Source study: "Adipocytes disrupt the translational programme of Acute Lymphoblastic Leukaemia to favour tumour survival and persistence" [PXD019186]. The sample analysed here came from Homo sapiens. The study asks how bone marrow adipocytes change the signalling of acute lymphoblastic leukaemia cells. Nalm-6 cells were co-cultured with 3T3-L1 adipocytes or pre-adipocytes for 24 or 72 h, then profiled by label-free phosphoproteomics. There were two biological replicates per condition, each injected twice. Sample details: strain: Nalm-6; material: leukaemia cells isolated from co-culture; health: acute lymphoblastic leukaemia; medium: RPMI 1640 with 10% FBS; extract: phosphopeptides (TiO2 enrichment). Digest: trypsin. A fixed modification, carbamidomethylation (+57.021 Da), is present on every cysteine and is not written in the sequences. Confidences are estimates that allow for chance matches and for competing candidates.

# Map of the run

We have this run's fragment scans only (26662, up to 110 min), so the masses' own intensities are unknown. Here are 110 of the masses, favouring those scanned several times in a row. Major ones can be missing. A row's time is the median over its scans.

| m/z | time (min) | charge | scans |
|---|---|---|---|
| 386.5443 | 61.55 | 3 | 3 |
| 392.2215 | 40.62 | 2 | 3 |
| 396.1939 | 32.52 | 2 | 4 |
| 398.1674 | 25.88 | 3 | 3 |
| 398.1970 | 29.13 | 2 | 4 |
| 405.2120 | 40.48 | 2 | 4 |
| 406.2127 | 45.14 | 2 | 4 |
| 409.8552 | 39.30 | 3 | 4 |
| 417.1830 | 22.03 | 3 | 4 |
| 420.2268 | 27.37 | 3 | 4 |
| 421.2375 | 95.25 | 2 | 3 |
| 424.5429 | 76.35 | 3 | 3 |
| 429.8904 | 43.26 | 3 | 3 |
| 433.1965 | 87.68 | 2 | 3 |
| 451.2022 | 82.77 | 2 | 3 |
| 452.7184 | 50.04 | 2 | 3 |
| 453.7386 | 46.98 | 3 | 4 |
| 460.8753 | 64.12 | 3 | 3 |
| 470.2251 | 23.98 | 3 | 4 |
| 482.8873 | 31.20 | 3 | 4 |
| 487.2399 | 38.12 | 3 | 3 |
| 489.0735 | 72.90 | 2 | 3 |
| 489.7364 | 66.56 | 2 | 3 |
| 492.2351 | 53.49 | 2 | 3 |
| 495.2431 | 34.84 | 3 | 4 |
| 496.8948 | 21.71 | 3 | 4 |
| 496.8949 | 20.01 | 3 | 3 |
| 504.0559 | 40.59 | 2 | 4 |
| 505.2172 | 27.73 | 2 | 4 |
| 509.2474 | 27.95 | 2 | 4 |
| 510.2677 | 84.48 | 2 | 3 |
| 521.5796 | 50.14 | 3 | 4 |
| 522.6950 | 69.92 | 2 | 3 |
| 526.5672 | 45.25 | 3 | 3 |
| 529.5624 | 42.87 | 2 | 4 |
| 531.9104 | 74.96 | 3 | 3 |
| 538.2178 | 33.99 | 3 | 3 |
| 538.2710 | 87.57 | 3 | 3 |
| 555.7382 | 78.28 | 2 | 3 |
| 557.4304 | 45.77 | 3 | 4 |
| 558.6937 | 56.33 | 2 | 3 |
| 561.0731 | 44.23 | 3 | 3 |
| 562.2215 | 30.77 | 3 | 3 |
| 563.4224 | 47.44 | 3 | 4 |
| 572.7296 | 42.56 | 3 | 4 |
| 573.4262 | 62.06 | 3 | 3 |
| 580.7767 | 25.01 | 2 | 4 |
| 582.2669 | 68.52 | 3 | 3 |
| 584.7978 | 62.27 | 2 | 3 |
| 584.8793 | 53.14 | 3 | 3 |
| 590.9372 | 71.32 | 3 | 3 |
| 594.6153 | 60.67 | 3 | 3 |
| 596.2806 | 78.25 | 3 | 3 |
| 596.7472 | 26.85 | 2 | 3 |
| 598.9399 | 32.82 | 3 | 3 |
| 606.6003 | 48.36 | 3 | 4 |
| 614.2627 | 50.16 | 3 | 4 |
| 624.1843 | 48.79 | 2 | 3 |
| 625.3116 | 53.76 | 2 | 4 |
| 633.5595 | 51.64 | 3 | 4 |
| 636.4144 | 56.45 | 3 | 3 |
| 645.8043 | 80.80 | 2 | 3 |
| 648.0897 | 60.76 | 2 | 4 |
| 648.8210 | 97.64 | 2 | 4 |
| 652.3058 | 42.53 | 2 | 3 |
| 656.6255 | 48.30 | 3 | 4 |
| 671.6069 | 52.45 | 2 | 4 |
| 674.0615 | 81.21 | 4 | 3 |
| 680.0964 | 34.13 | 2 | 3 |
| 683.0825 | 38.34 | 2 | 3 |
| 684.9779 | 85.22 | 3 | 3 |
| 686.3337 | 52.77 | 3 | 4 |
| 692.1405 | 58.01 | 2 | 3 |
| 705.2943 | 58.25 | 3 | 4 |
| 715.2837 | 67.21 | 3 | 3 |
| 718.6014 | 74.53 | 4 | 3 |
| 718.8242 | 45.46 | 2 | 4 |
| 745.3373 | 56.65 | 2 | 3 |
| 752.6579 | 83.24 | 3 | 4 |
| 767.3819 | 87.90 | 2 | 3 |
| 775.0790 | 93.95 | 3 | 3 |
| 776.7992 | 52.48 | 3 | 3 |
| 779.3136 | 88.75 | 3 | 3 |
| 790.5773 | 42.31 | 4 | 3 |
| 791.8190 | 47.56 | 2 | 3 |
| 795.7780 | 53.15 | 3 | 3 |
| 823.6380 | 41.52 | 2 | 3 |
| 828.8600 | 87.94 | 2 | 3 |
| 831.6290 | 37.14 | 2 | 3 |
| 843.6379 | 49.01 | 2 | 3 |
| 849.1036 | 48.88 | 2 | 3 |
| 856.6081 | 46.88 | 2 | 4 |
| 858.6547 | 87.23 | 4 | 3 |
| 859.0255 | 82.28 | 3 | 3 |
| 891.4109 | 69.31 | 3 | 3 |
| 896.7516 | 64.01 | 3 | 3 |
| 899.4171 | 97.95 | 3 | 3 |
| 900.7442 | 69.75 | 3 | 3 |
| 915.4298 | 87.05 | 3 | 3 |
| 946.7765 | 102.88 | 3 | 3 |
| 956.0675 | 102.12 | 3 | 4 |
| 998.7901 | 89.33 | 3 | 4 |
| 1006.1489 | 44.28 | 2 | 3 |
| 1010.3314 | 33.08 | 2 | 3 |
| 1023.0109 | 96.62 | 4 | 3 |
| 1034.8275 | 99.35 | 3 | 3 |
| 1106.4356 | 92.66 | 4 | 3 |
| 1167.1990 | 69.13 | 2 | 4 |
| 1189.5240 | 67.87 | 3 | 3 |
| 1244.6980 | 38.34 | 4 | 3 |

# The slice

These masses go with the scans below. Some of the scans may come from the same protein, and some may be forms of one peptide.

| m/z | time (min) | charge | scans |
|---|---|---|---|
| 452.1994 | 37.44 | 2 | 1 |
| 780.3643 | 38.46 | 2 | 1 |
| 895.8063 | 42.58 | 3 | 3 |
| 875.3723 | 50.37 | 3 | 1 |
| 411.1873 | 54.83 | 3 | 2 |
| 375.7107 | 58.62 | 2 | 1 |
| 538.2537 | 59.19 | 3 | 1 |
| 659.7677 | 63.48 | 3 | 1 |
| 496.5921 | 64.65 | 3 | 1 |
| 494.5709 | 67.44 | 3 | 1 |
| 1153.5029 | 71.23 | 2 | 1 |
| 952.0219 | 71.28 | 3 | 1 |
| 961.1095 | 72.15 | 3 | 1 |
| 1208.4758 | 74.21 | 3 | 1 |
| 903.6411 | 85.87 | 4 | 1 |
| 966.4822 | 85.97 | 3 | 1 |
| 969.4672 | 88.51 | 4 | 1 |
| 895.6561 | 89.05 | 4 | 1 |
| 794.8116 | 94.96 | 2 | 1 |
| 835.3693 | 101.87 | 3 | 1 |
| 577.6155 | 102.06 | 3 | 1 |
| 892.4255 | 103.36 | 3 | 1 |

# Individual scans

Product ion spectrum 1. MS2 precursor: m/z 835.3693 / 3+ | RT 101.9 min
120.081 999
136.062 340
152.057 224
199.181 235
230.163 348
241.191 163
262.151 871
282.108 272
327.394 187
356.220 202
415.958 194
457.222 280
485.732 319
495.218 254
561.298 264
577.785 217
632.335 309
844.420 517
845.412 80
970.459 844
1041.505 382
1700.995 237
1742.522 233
Peptide call: ILEYNNENDFLAGS[+79.9663]PDAAIDSR
Probability correct: 90%
Peak annotations:
120.08 → immonium F
199.18 → a2
262.15 → y2
356.22 → b3
457.22 → y9-H3PO4 2+
485.73 → y10-H3PO4 2+
561.30 → y5
632.34 → y6
844.42 → y8
970.46 → y10-H3PO4
1041.51 → y11-H3PO4

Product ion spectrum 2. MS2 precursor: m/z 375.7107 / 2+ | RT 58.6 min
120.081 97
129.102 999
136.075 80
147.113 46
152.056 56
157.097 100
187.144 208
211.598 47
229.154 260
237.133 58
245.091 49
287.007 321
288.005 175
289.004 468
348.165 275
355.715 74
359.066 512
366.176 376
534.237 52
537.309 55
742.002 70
Peptide call: none found

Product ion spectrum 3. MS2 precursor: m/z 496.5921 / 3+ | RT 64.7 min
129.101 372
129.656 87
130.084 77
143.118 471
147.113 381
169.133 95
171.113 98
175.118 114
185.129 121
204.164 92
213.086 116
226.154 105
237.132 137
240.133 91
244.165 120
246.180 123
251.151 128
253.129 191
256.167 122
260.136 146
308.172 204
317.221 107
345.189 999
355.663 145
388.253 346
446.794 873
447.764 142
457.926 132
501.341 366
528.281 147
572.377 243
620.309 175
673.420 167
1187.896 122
Peptide call: AVHVSGS[+79.9663]PTALAAVK
Probability correct: 75%
Alternatives: AVHVS[+79.9663]GSPTALAAVK (prob. 20%)
Peak annotations for the first candidate:
129.10 → y1-H2O
130.08 → y1-NH3
143.12 → a2
147.11 → y1
171.11 → b2
246.18 → y2
256.17 → int(ALA)
308.17 → b3
317.22 → y3
388.25 → y4
501.34 → y5
572.38 → y6
620.31 → b7-H3PO4
673.42 → y7

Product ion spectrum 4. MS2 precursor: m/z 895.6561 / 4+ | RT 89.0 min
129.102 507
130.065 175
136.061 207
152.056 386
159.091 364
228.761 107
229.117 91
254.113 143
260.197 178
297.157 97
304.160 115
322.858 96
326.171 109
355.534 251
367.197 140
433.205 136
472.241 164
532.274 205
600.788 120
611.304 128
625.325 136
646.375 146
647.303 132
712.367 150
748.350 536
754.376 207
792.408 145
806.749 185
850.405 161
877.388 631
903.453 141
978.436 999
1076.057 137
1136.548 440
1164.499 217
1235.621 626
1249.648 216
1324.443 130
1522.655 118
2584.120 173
Peptide call: EAKPGAAEPEVGVPSSLS[+79.9663]PSSPSSSWTETDVEER
Probability correct: 35%
Alternatives: EAKPGAAEPEVGVPSSLSPSS[+79.9663]PSSSWTETDVEER (prob. 20%); EAKPGAAEPEVGVPS[+79.9663]SLSPSSPSSSWTETDVEER (prob. 15%); EAKPGAAEPEVGVPSS[+79.9663]LSPSSPSSSWTETDVEER (prob. 15%)
Peak annotations for the first candidate:
159.09 → immonium W
229.12 → int(EV)
297.16 → int(PGAA)
304.16 → y2
326.17 → int(PEV)
433.21 → y3
532.27 → y4
625.33 → b7
647.30 → y5
748.35 → y6
754.38 → b8
877.39 → y7
978.44 → y8
1136.55 → b12
1164.50 → y9
1235.62 → b13
1522.66 → y13
2584.12 → b26-H2O

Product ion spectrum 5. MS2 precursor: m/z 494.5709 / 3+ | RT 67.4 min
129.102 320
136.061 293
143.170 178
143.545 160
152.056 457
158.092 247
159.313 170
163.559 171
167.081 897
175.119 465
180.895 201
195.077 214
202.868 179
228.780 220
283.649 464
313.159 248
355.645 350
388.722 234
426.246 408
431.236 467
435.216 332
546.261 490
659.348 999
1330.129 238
Peptide call: TS[+79.9663]AVSSPLLDQQR
Probability correct: 30%
Alternatives: TSAVSS[+79.9663]PLLDQQR (prob. 25%); TSAVS[+79.9663]SPLLDQQR (prob. 25%); T[+79.9663]SAVSSPLLDQQR (prob. 10%)
Peak annotations for the first candidate:
158.09 → y1-NH3
175.12 → y1
426.25 → y7-H2O 2+
431.24 → y3
546.26 → y4
659.35 → y5

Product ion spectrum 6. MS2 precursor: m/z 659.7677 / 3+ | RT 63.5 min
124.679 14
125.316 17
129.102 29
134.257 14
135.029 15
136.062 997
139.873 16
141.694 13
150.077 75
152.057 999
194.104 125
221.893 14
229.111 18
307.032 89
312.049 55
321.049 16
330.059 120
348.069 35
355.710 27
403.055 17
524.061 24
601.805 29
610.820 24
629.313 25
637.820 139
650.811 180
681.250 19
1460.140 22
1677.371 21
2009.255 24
Peptide call: unknown

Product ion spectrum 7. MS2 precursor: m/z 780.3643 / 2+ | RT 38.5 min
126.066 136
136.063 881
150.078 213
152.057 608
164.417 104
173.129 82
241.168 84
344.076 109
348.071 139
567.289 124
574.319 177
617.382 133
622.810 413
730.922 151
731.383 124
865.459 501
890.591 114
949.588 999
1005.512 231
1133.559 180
Peptide call: VTQGAAS[+79.9663]PGHGIQEK
Probability correct: 90%
Peak annotations:
173.13 → a2
567.29 → y12-H3PO4 2+
574.32 → y5
731.38 → prec-H3PO4 2+
865.46 → y8
1005.51 → y10-H3PO4
1133.56 → y12-H3PO4

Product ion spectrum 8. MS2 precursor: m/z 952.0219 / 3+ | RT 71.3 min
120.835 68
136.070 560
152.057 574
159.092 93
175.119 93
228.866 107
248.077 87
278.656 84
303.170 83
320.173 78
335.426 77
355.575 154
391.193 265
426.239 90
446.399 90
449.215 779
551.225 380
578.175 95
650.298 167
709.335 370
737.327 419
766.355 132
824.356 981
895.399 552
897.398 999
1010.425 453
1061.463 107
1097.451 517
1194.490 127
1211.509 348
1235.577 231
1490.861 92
Peptide call: RYEPYGMYS[+79.9663]DDDANSDASSVCSER
Probability correct: 95%
Peak annotations:
175.12 → y1
320.17 → b2
391.19 → y3
449.22 → b3
551.23 → y4
650.30 → y5
709.34 → b5
737.33 → y6
766.36 → b6
824.36 → y7
895.40 → y8
897.40 → b7
1010.43 → y9
1097.45 → y10
1194.49 → y11-NH3
1211.51 → y11

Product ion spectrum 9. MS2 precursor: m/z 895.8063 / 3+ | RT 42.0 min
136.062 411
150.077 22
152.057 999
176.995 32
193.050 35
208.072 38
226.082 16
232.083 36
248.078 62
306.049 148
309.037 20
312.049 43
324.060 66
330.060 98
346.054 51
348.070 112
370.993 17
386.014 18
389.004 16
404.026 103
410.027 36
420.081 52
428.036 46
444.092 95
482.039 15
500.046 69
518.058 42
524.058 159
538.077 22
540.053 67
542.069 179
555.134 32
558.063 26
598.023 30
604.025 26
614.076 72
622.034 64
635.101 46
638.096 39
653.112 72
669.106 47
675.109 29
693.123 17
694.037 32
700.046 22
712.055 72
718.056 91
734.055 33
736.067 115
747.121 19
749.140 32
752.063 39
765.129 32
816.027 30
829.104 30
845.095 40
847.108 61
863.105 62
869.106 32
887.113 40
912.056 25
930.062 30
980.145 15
Peptide call: unidentified

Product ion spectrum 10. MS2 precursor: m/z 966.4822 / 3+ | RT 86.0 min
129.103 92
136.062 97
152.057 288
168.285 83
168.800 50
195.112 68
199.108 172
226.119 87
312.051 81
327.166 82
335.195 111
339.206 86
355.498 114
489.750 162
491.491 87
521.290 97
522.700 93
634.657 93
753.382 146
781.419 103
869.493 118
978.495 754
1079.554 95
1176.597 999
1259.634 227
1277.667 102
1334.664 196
Peptide call: LS[+79.9663]VGSVTSRPSTPTLGTPTPQTMSVSTK
Probability correct: 45%
Alternatives: LSVGS[+79.9663]VTSRPSTPTLGTPTPQTMSVSTK (prob. 15%); LSVGSVTSRPST[+79.9663]PTLGTPTPQTMSVSTK (prob. 10%); LSVGSVTS[+79.9663]RPSTPTLGTPTPQTMSVSTK (prob. 10%)
Peak annotations for the first candidate:
129.10 → y1-H2O
199.11 → int(TP)
226.12 → int(PQ)
327.17 → int(TPQ)
335.20 → y3
339.21 → b4-H3PO4
489.75 → y9 2+
521.29 → y5
753.38 → y7
869.49 → b9-H3PO4
978.50 → y9
1079.55 → y10
1176.60 → y11
1259.63 → y25 2+
1334.66 → y13

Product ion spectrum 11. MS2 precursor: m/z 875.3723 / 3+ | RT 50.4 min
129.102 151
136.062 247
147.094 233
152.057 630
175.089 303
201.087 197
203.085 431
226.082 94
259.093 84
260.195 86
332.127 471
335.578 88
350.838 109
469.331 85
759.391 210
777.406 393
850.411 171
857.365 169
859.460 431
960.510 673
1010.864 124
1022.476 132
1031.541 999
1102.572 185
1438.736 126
Peptide call: MAEESSSSSSSSS[+79.9663]PTAATSQQQQLK
Probability correct: 35%
Alternatives: MAEESSSSSSSS[+79.9663]SPTAATSQQQQLK (prob. 10%); MAEESS[+79.9663]SSSSSSSPTAATSQQQQLK (prob. 5%); MAEESSS[+79.9663]SSSSSSPTAATSQQQQLK (prob. 5%)
Peak annotations for the first candidate:
129.10 → y1-H2O
175.09 → a2
201.09 → int(AE)
203.09 → b2
259.09 → int(EE)
260.20 → y2
332.13 → b3
859.46 → y7
960.51 → y8
1031.54 → y9
1102.57 → y10

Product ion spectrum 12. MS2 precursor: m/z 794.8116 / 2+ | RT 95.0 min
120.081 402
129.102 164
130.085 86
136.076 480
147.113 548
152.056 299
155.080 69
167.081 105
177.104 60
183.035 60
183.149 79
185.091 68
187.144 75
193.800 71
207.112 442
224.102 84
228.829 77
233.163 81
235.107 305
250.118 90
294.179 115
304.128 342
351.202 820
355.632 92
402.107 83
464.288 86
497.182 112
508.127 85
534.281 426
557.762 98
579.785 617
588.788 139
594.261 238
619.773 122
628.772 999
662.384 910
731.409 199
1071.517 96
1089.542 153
Peptide call: AYS[+79.9663]PTCS[+79.9663]PTLGFK
Probability correct: 95%
Peak annotations:
120.08 → immonium F
129.10 → y1-H2O
130.09 → y1-NH3
136.08 → immonium Y
147.11 → y1
207.11 → a2
235.11 → b2
294.18 → y2
304.13 → b3-H3PO4
351.20 → y3
402.11 → b3
464.29 → y4
594.26 → y10 2+
628.77 → y11-H3PO4 2+
662.38 → y6
731.41 → y7-H3PO4
1089.54 → y10-H3PO4

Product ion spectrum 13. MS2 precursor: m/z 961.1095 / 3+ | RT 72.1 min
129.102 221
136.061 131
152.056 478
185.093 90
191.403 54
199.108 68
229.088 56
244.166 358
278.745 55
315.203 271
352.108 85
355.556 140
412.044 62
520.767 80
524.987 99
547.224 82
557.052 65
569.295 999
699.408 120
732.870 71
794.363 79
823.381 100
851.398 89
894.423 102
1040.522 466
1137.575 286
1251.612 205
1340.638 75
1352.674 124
Peptide call: AGPEGTS[+79.9663]PPTPTPSTATGGPPEDSPTVAPK
Probability correct: 20%
Alternatives: AGPEGTSPPTPT[+79.9663]PSTATGGPPEDSPTVAPK (prob. 15%); AGPEGTSPPT[+79.9663]PTPSTATGGPPEDSPTVAPK (prob. 15%); AGPEGTSPPTPTPS[+79.9663]TATGGPPEDSPTVAPK (prob. 5%)
Peak annotations for the first candidate:
129.10 → y1-H2O
185.09 → int(PS)
199.11 → int(PT)
244.17 → y2
315.20 → y3
520.77 → y10 2+
569.30 → y11 2+
699.41 → y7
1040.52 → y10
1137.58 → y11
1251.61 → y13
1352.67 → y14

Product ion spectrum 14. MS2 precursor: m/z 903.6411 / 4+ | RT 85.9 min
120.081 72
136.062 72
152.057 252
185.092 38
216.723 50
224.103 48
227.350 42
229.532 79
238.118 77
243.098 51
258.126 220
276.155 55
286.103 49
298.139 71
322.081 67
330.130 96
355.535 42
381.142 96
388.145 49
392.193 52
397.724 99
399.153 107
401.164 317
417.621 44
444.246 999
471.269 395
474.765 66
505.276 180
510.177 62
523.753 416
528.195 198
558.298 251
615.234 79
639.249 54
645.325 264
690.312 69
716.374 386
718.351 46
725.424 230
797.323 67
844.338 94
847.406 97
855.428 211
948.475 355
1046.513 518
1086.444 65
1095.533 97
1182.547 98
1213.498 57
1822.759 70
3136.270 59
Peptide call: DFCVHGGAGGGAGSSGGSSSQTPSTDPFPGS[+79.9663]PAIPAEK
Probability correct: 60%
Peak annotations:
120.08 → immonium F
276.16 → y2
298.14 → int(PAE)
322.08 → int(PGS[+79.9663])
330.13 → b5 2+
397.72 → y8-H3PO4 2+
401.16 → int(PSTD)
444.25 → y4
474.77 → y10-H3PO4 2+
523.75 → y10 2+
725.42 → y7
844.34 → b8
1086.44 → b12

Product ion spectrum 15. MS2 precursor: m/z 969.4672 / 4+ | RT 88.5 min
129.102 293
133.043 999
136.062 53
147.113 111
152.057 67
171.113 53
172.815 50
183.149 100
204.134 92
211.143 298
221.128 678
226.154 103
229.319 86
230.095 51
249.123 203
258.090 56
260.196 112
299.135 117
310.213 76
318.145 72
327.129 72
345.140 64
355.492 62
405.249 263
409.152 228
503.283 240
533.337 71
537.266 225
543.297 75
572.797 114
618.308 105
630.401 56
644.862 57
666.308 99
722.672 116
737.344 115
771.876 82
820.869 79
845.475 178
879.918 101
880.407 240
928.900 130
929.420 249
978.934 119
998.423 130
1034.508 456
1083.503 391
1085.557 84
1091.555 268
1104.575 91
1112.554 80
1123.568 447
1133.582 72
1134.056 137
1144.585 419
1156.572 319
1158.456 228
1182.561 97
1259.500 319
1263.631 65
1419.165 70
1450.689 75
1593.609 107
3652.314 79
Peptide call: TFCPPPLPKPSSTTPTPLVSETGGNS[+79.9663]PSDKVDNELK
Probability correct: 70%
Alternatives: TFCPPPLPKPSSTTPTPLVSET[+79.9663]GGNSPSDKVDNELK (prob. 20%)
Peak annotations for the first candidate:
129.10 → y1-H2O
133.04 → immonium C(cam)
147.11 → y1
221.13 → a2
249.12 → b2
260.20 → y2
310.21 → int(PLV)
345.14 → int(ETGG)
405.25 → int(PPPL)
409.15 → b3
503.28 → y4
572.80 → y10 2+
618.31 → y5
630.40 → int(PPPLPK)
722.67 → y20 3+
771.88 → y15-H3PO4 2+
820.87 → y15 2+
845.48 → y7
879.92 → y17-H3PO4 2+
928.90 → y17 2+
1034.51 → y20-H3PO4 2+
1083.50 → y20 2+
1091.56 → y31 3+
1133.58 → y22-H3PO4 2+
1144.59 → y10
1182.56 → y22 2+
1419.17 → y27 2+

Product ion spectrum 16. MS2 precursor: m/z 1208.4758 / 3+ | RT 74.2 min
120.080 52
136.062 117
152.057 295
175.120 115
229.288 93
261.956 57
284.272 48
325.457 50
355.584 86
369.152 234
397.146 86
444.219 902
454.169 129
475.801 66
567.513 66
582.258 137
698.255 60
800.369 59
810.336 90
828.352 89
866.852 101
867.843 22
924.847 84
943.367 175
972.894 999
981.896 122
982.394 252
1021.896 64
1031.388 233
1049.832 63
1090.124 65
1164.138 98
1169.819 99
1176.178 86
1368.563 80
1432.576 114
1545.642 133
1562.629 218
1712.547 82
Peptide call: DSGHGSTSVDSEGFSIPDTGSHCSSEYAASS[+79.9663]PGDR
Probability correct: 80%
Alternatives: DSGHGSTSVDSEGFSIPDTGSHCSSEYAAS[+79.9663]SPGDR (prob. 10%)
Peak annotations for the first candidate:
120.08 → immonium F
175.12 → y1
369.15 → a4
397.15 → b4
444.22 → y4
454.17 → b5
698.26 → y6
810.34 → b9-H2O
828.35 → b9
924.85 → y17 2+
943.37 → b10
981.90 → y19-H3PO4 2+
982.39 → y19-H3PO4 2+ M+1
1021.90 → y19-H2O 2+
1368.56 → y13-H3PO4
1432.58 → b15-H2O
1545.64 → b16-H2O

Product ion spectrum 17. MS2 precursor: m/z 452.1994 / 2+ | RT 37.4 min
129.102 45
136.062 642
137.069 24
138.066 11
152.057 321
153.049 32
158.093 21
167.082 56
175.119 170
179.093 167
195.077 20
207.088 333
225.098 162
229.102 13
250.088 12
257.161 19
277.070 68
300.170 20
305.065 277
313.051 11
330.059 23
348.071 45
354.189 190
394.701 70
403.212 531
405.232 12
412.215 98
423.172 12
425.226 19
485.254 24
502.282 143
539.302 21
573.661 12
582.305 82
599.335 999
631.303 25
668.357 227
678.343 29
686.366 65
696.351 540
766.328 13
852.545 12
Peptide call: HS[+79.9663]PPMVR
Probability correct: 99%
Peak annotations:
158.09 → y1-NH3
175.12 → y1
207.09 → b2-H3PO4
229.10 → int(PM)
250.09 → b4 2+
257.16 → y2-NH3
277.07 → a2
300.17 → y5 2+
305.07 → b2
403.21 → prec-H3PO4 2+
405.23 → y3
425.23 → int(PPMV)
485.25 → y4-NH3
502.28 → y4
582.31 → y5-NH3
599.34 → y5
631.30 → b6-H3PO4
668.36 → y6-H3PO4
766.33 → y6

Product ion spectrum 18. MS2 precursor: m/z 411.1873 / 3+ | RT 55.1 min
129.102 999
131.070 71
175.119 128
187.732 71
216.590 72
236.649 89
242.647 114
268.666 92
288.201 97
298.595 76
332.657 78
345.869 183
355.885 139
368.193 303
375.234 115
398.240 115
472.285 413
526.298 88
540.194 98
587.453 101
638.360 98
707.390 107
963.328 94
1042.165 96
Peptide call: SKLS[+79.9663]PS[+79.9663]PSLR
Probability correct: 70%
Alternatives: S[+79.9663]KLSPS[+79.9663]PSLR (prob. 25%)
Peak annotations for the first candidate:
175.12 → y1
236.65 → y4 2+
288.20 → y2
375.23 → y3
398.24 → b4-H3PO4
472.29 → y4
638.36 → y6-H3PO4

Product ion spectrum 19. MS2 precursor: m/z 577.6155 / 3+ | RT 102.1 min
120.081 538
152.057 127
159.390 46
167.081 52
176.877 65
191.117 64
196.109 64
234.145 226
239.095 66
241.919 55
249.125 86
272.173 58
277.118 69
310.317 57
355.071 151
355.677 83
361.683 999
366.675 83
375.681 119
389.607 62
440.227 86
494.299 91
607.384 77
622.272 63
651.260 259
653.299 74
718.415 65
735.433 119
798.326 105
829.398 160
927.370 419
Peptide call: DRPASGS[+79.9663]PFQLFLSK with an M+1 precursor
Probability correct: 85%
Alternatives: DRPAS[+79.9663]GSPFQLFLSK with an M+1 precursor (prob. 15%)
Peak annotations for the first candidate:
120.08 → immonium F
234.15 → y2
375.68 → b8-H3PO4 2+
440.23 → b4
494.30 → y4
607.38 → y5
653.30 → b7-H3PO4
718.42 → y6-NH3

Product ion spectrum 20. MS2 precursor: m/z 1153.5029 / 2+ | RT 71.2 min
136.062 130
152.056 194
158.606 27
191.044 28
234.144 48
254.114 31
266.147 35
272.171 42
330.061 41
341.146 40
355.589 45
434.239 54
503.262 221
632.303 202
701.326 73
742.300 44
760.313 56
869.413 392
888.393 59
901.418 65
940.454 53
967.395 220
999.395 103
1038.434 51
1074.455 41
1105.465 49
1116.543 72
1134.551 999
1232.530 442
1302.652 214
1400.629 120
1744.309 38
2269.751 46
Peptide call: EAASSSSGTQPAPPAPAS[+79.9663]PWDSK
Probability correct: 90%
Peak annotations:
234.14 → y2
254.11 → b3-H2O
266.15 → int(PAP)
341.15 → b4-H2O
434.24 → int(PAPPA)
632.30 → y5
701.33 → y6-H3PO4
760.31 → b9-H2O
869.41 → y8-H3PO4
940.45 → y9-H3PO4
967.40 → y8
1038.43 → y9
1074.46 → b12
1134.55 → y11-H3PO4
1232.53 → y11
1302.65 → y13-H3PO4
1400.63 → y13

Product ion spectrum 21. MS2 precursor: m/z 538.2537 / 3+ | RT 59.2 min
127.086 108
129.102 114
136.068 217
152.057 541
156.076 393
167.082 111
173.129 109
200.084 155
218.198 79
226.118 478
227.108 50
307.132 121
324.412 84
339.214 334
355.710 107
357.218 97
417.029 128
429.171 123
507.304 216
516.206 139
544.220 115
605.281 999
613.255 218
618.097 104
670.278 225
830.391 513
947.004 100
Peptide call: RLS[+79.9663]PAPQLGPSSDAH
Probability correct: 99%
Peak annotations:
127.09 → b2-NH3 2+
156.08 → y1
226.12 → int(PQ)
307.13 → y6 2+
339.21 → b3-H3PO4
429.17 → y4
507.30 → b5-H3PO4
516.21 → y5
605.28 → b5
613.26 → y6
670.28 → y7
830.39 → b7

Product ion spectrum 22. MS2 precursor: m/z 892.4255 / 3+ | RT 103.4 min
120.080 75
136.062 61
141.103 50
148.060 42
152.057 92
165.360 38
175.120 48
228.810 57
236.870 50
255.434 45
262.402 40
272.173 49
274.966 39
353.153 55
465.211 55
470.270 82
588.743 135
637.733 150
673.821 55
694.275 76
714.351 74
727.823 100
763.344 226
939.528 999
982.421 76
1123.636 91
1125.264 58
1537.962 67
Peptide call: RRGS[+79.9663]SGSVDET[+79.9663]LFALPAASEPVIR
Probability correct: 10%
Alternatives: RRGSS[+79.9663]GSVDET[+79.9663]LFALPAASEPVIR (prob. 10%); RRGSSGS[+79.9663]VDET[+79.9663]LFALPAASEPVIR (prob. 10%); RRGS[+79.9663]S[+79.9663]GSVDETLFALPAASEPVIR (prob. 5%)
Peak annotations for the first candidate:
120.08 → immonium F
175.12 → y1
470.27 → y9 2+
637.73 → b11-H2O 2+
694.28 → b12-H2O 2+
727.82 → b13-H3PO4 2+
763.34 → b14-H3PO4 2+
939.53 → y9
982.42 → b9
1123.64 → y11

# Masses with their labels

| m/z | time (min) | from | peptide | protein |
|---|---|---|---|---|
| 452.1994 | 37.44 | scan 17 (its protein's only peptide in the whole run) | HS[+79.9663]PPMVR | PRPSAP2 (rests on one peptide) |
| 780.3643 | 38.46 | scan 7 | VTQGAAS[+79.9663]PGHGIQEK | SP110 |
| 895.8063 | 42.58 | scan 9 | no label | - |
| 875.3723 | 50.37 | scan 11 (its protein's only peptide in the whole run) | MAEESSSSSSSSS[+79.9663]PTAATSQQQQLK (only a guess) | CUL4B, if the peptide is right (rests on one peptide) |
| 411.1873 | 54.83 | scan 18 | SKLS[+79.9663]PS[+79.9663]PSLR (site uncertain) | ZC3H13 |
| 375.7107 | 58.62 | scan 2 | no label | - |
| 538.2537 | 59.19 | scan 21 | RLS[+79.9663]PAPQLGPSSDAH | SUN2 |
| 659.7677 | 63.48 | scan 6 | no label | - |
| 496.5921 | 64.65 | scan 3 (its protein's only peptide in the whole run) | AVHVSGS[+79.9663]PTALAAVK (site uncertain) | QRICH1 (rests on one peptide) |
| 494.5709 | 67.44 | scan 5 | TS[+79.9663]AVSSPLLDQQR (site uncertain) | ZC3H13 |
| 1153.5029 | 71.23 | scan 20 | EAASSSSGTQPAPPAPAS[+79.9663]PWDSK | SCAF1 |
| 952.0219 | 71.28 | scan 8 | RYEPYGMYS[+79.9663]DDDANSDASSVCSER | CLASP1 |
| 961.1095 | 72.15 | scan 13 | AGPEGTS[+79.9663]PPTPTPSTATGGPPEDSPTVAPK (only a guess) | KMT2B, if the peptide is right |
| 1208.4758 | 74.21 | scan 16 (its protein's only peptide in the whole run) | DSGHGSTSVDSEGFSIPDTGSHCSSEYAASS[+79.9663]PGDR (site uncertain) | PMS2 (rests on one peptide) |
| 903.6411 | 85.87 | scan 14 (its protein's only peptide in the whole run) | DFCVHGGAGGGAGSSGGSSSQTPSTDPFPGS[+79.9663]PAIPAEK (uncertain) | INTS5, if the peptide is right (rests on one peptide) |
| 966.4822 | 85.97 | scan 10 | LS[+79.9663]VGSVTSRPSTPTLGTPTPQTMSVSTK (only a guess) | TAF9, if the peptide is right |
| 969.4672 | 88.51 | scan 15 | TFCPPPLPKPSSTTPTPLVSETGGNS[+79.9663]PSDKVDNELK (site uncertain) | QSER1 |
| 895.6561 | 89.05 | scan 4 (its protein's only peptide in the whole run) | EAKPGAAEPEVGVPSSLS[+79.9663]PSSPSSSWTETDVEER (only a guess) | PDE12, if the peptide is right (rests on one peptide) |
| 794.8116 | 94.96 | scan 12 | AYS[+79.9663]PTCS[+79.9663]PTLGFK | AHDC1 |
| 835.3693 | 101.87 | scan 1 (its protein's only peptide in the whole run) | ILEYNNENDFLAGS[+79.9663]PDAAIDSR | MEX3A (rests on one peptide) |
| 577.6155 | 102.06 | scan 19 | DRPASGS[+79.9663]PFQLFLSK with an M+1 precursor (site uncertain) | UHRF1 |
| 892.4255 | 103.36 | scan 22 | RRGS[+79.9663]SGSVDET[+79.9663]LFALPAASEPVIR (only a guess) | RTN4, if the peptide is right |

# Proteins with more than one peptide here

- Scans 5 and 18: 2 peptides of Zinc finger CCCH domain-containing protein 13 (ZC3H13, Q5T200). These scans cover residues 204-213 and 237-249 of its 1668 residues.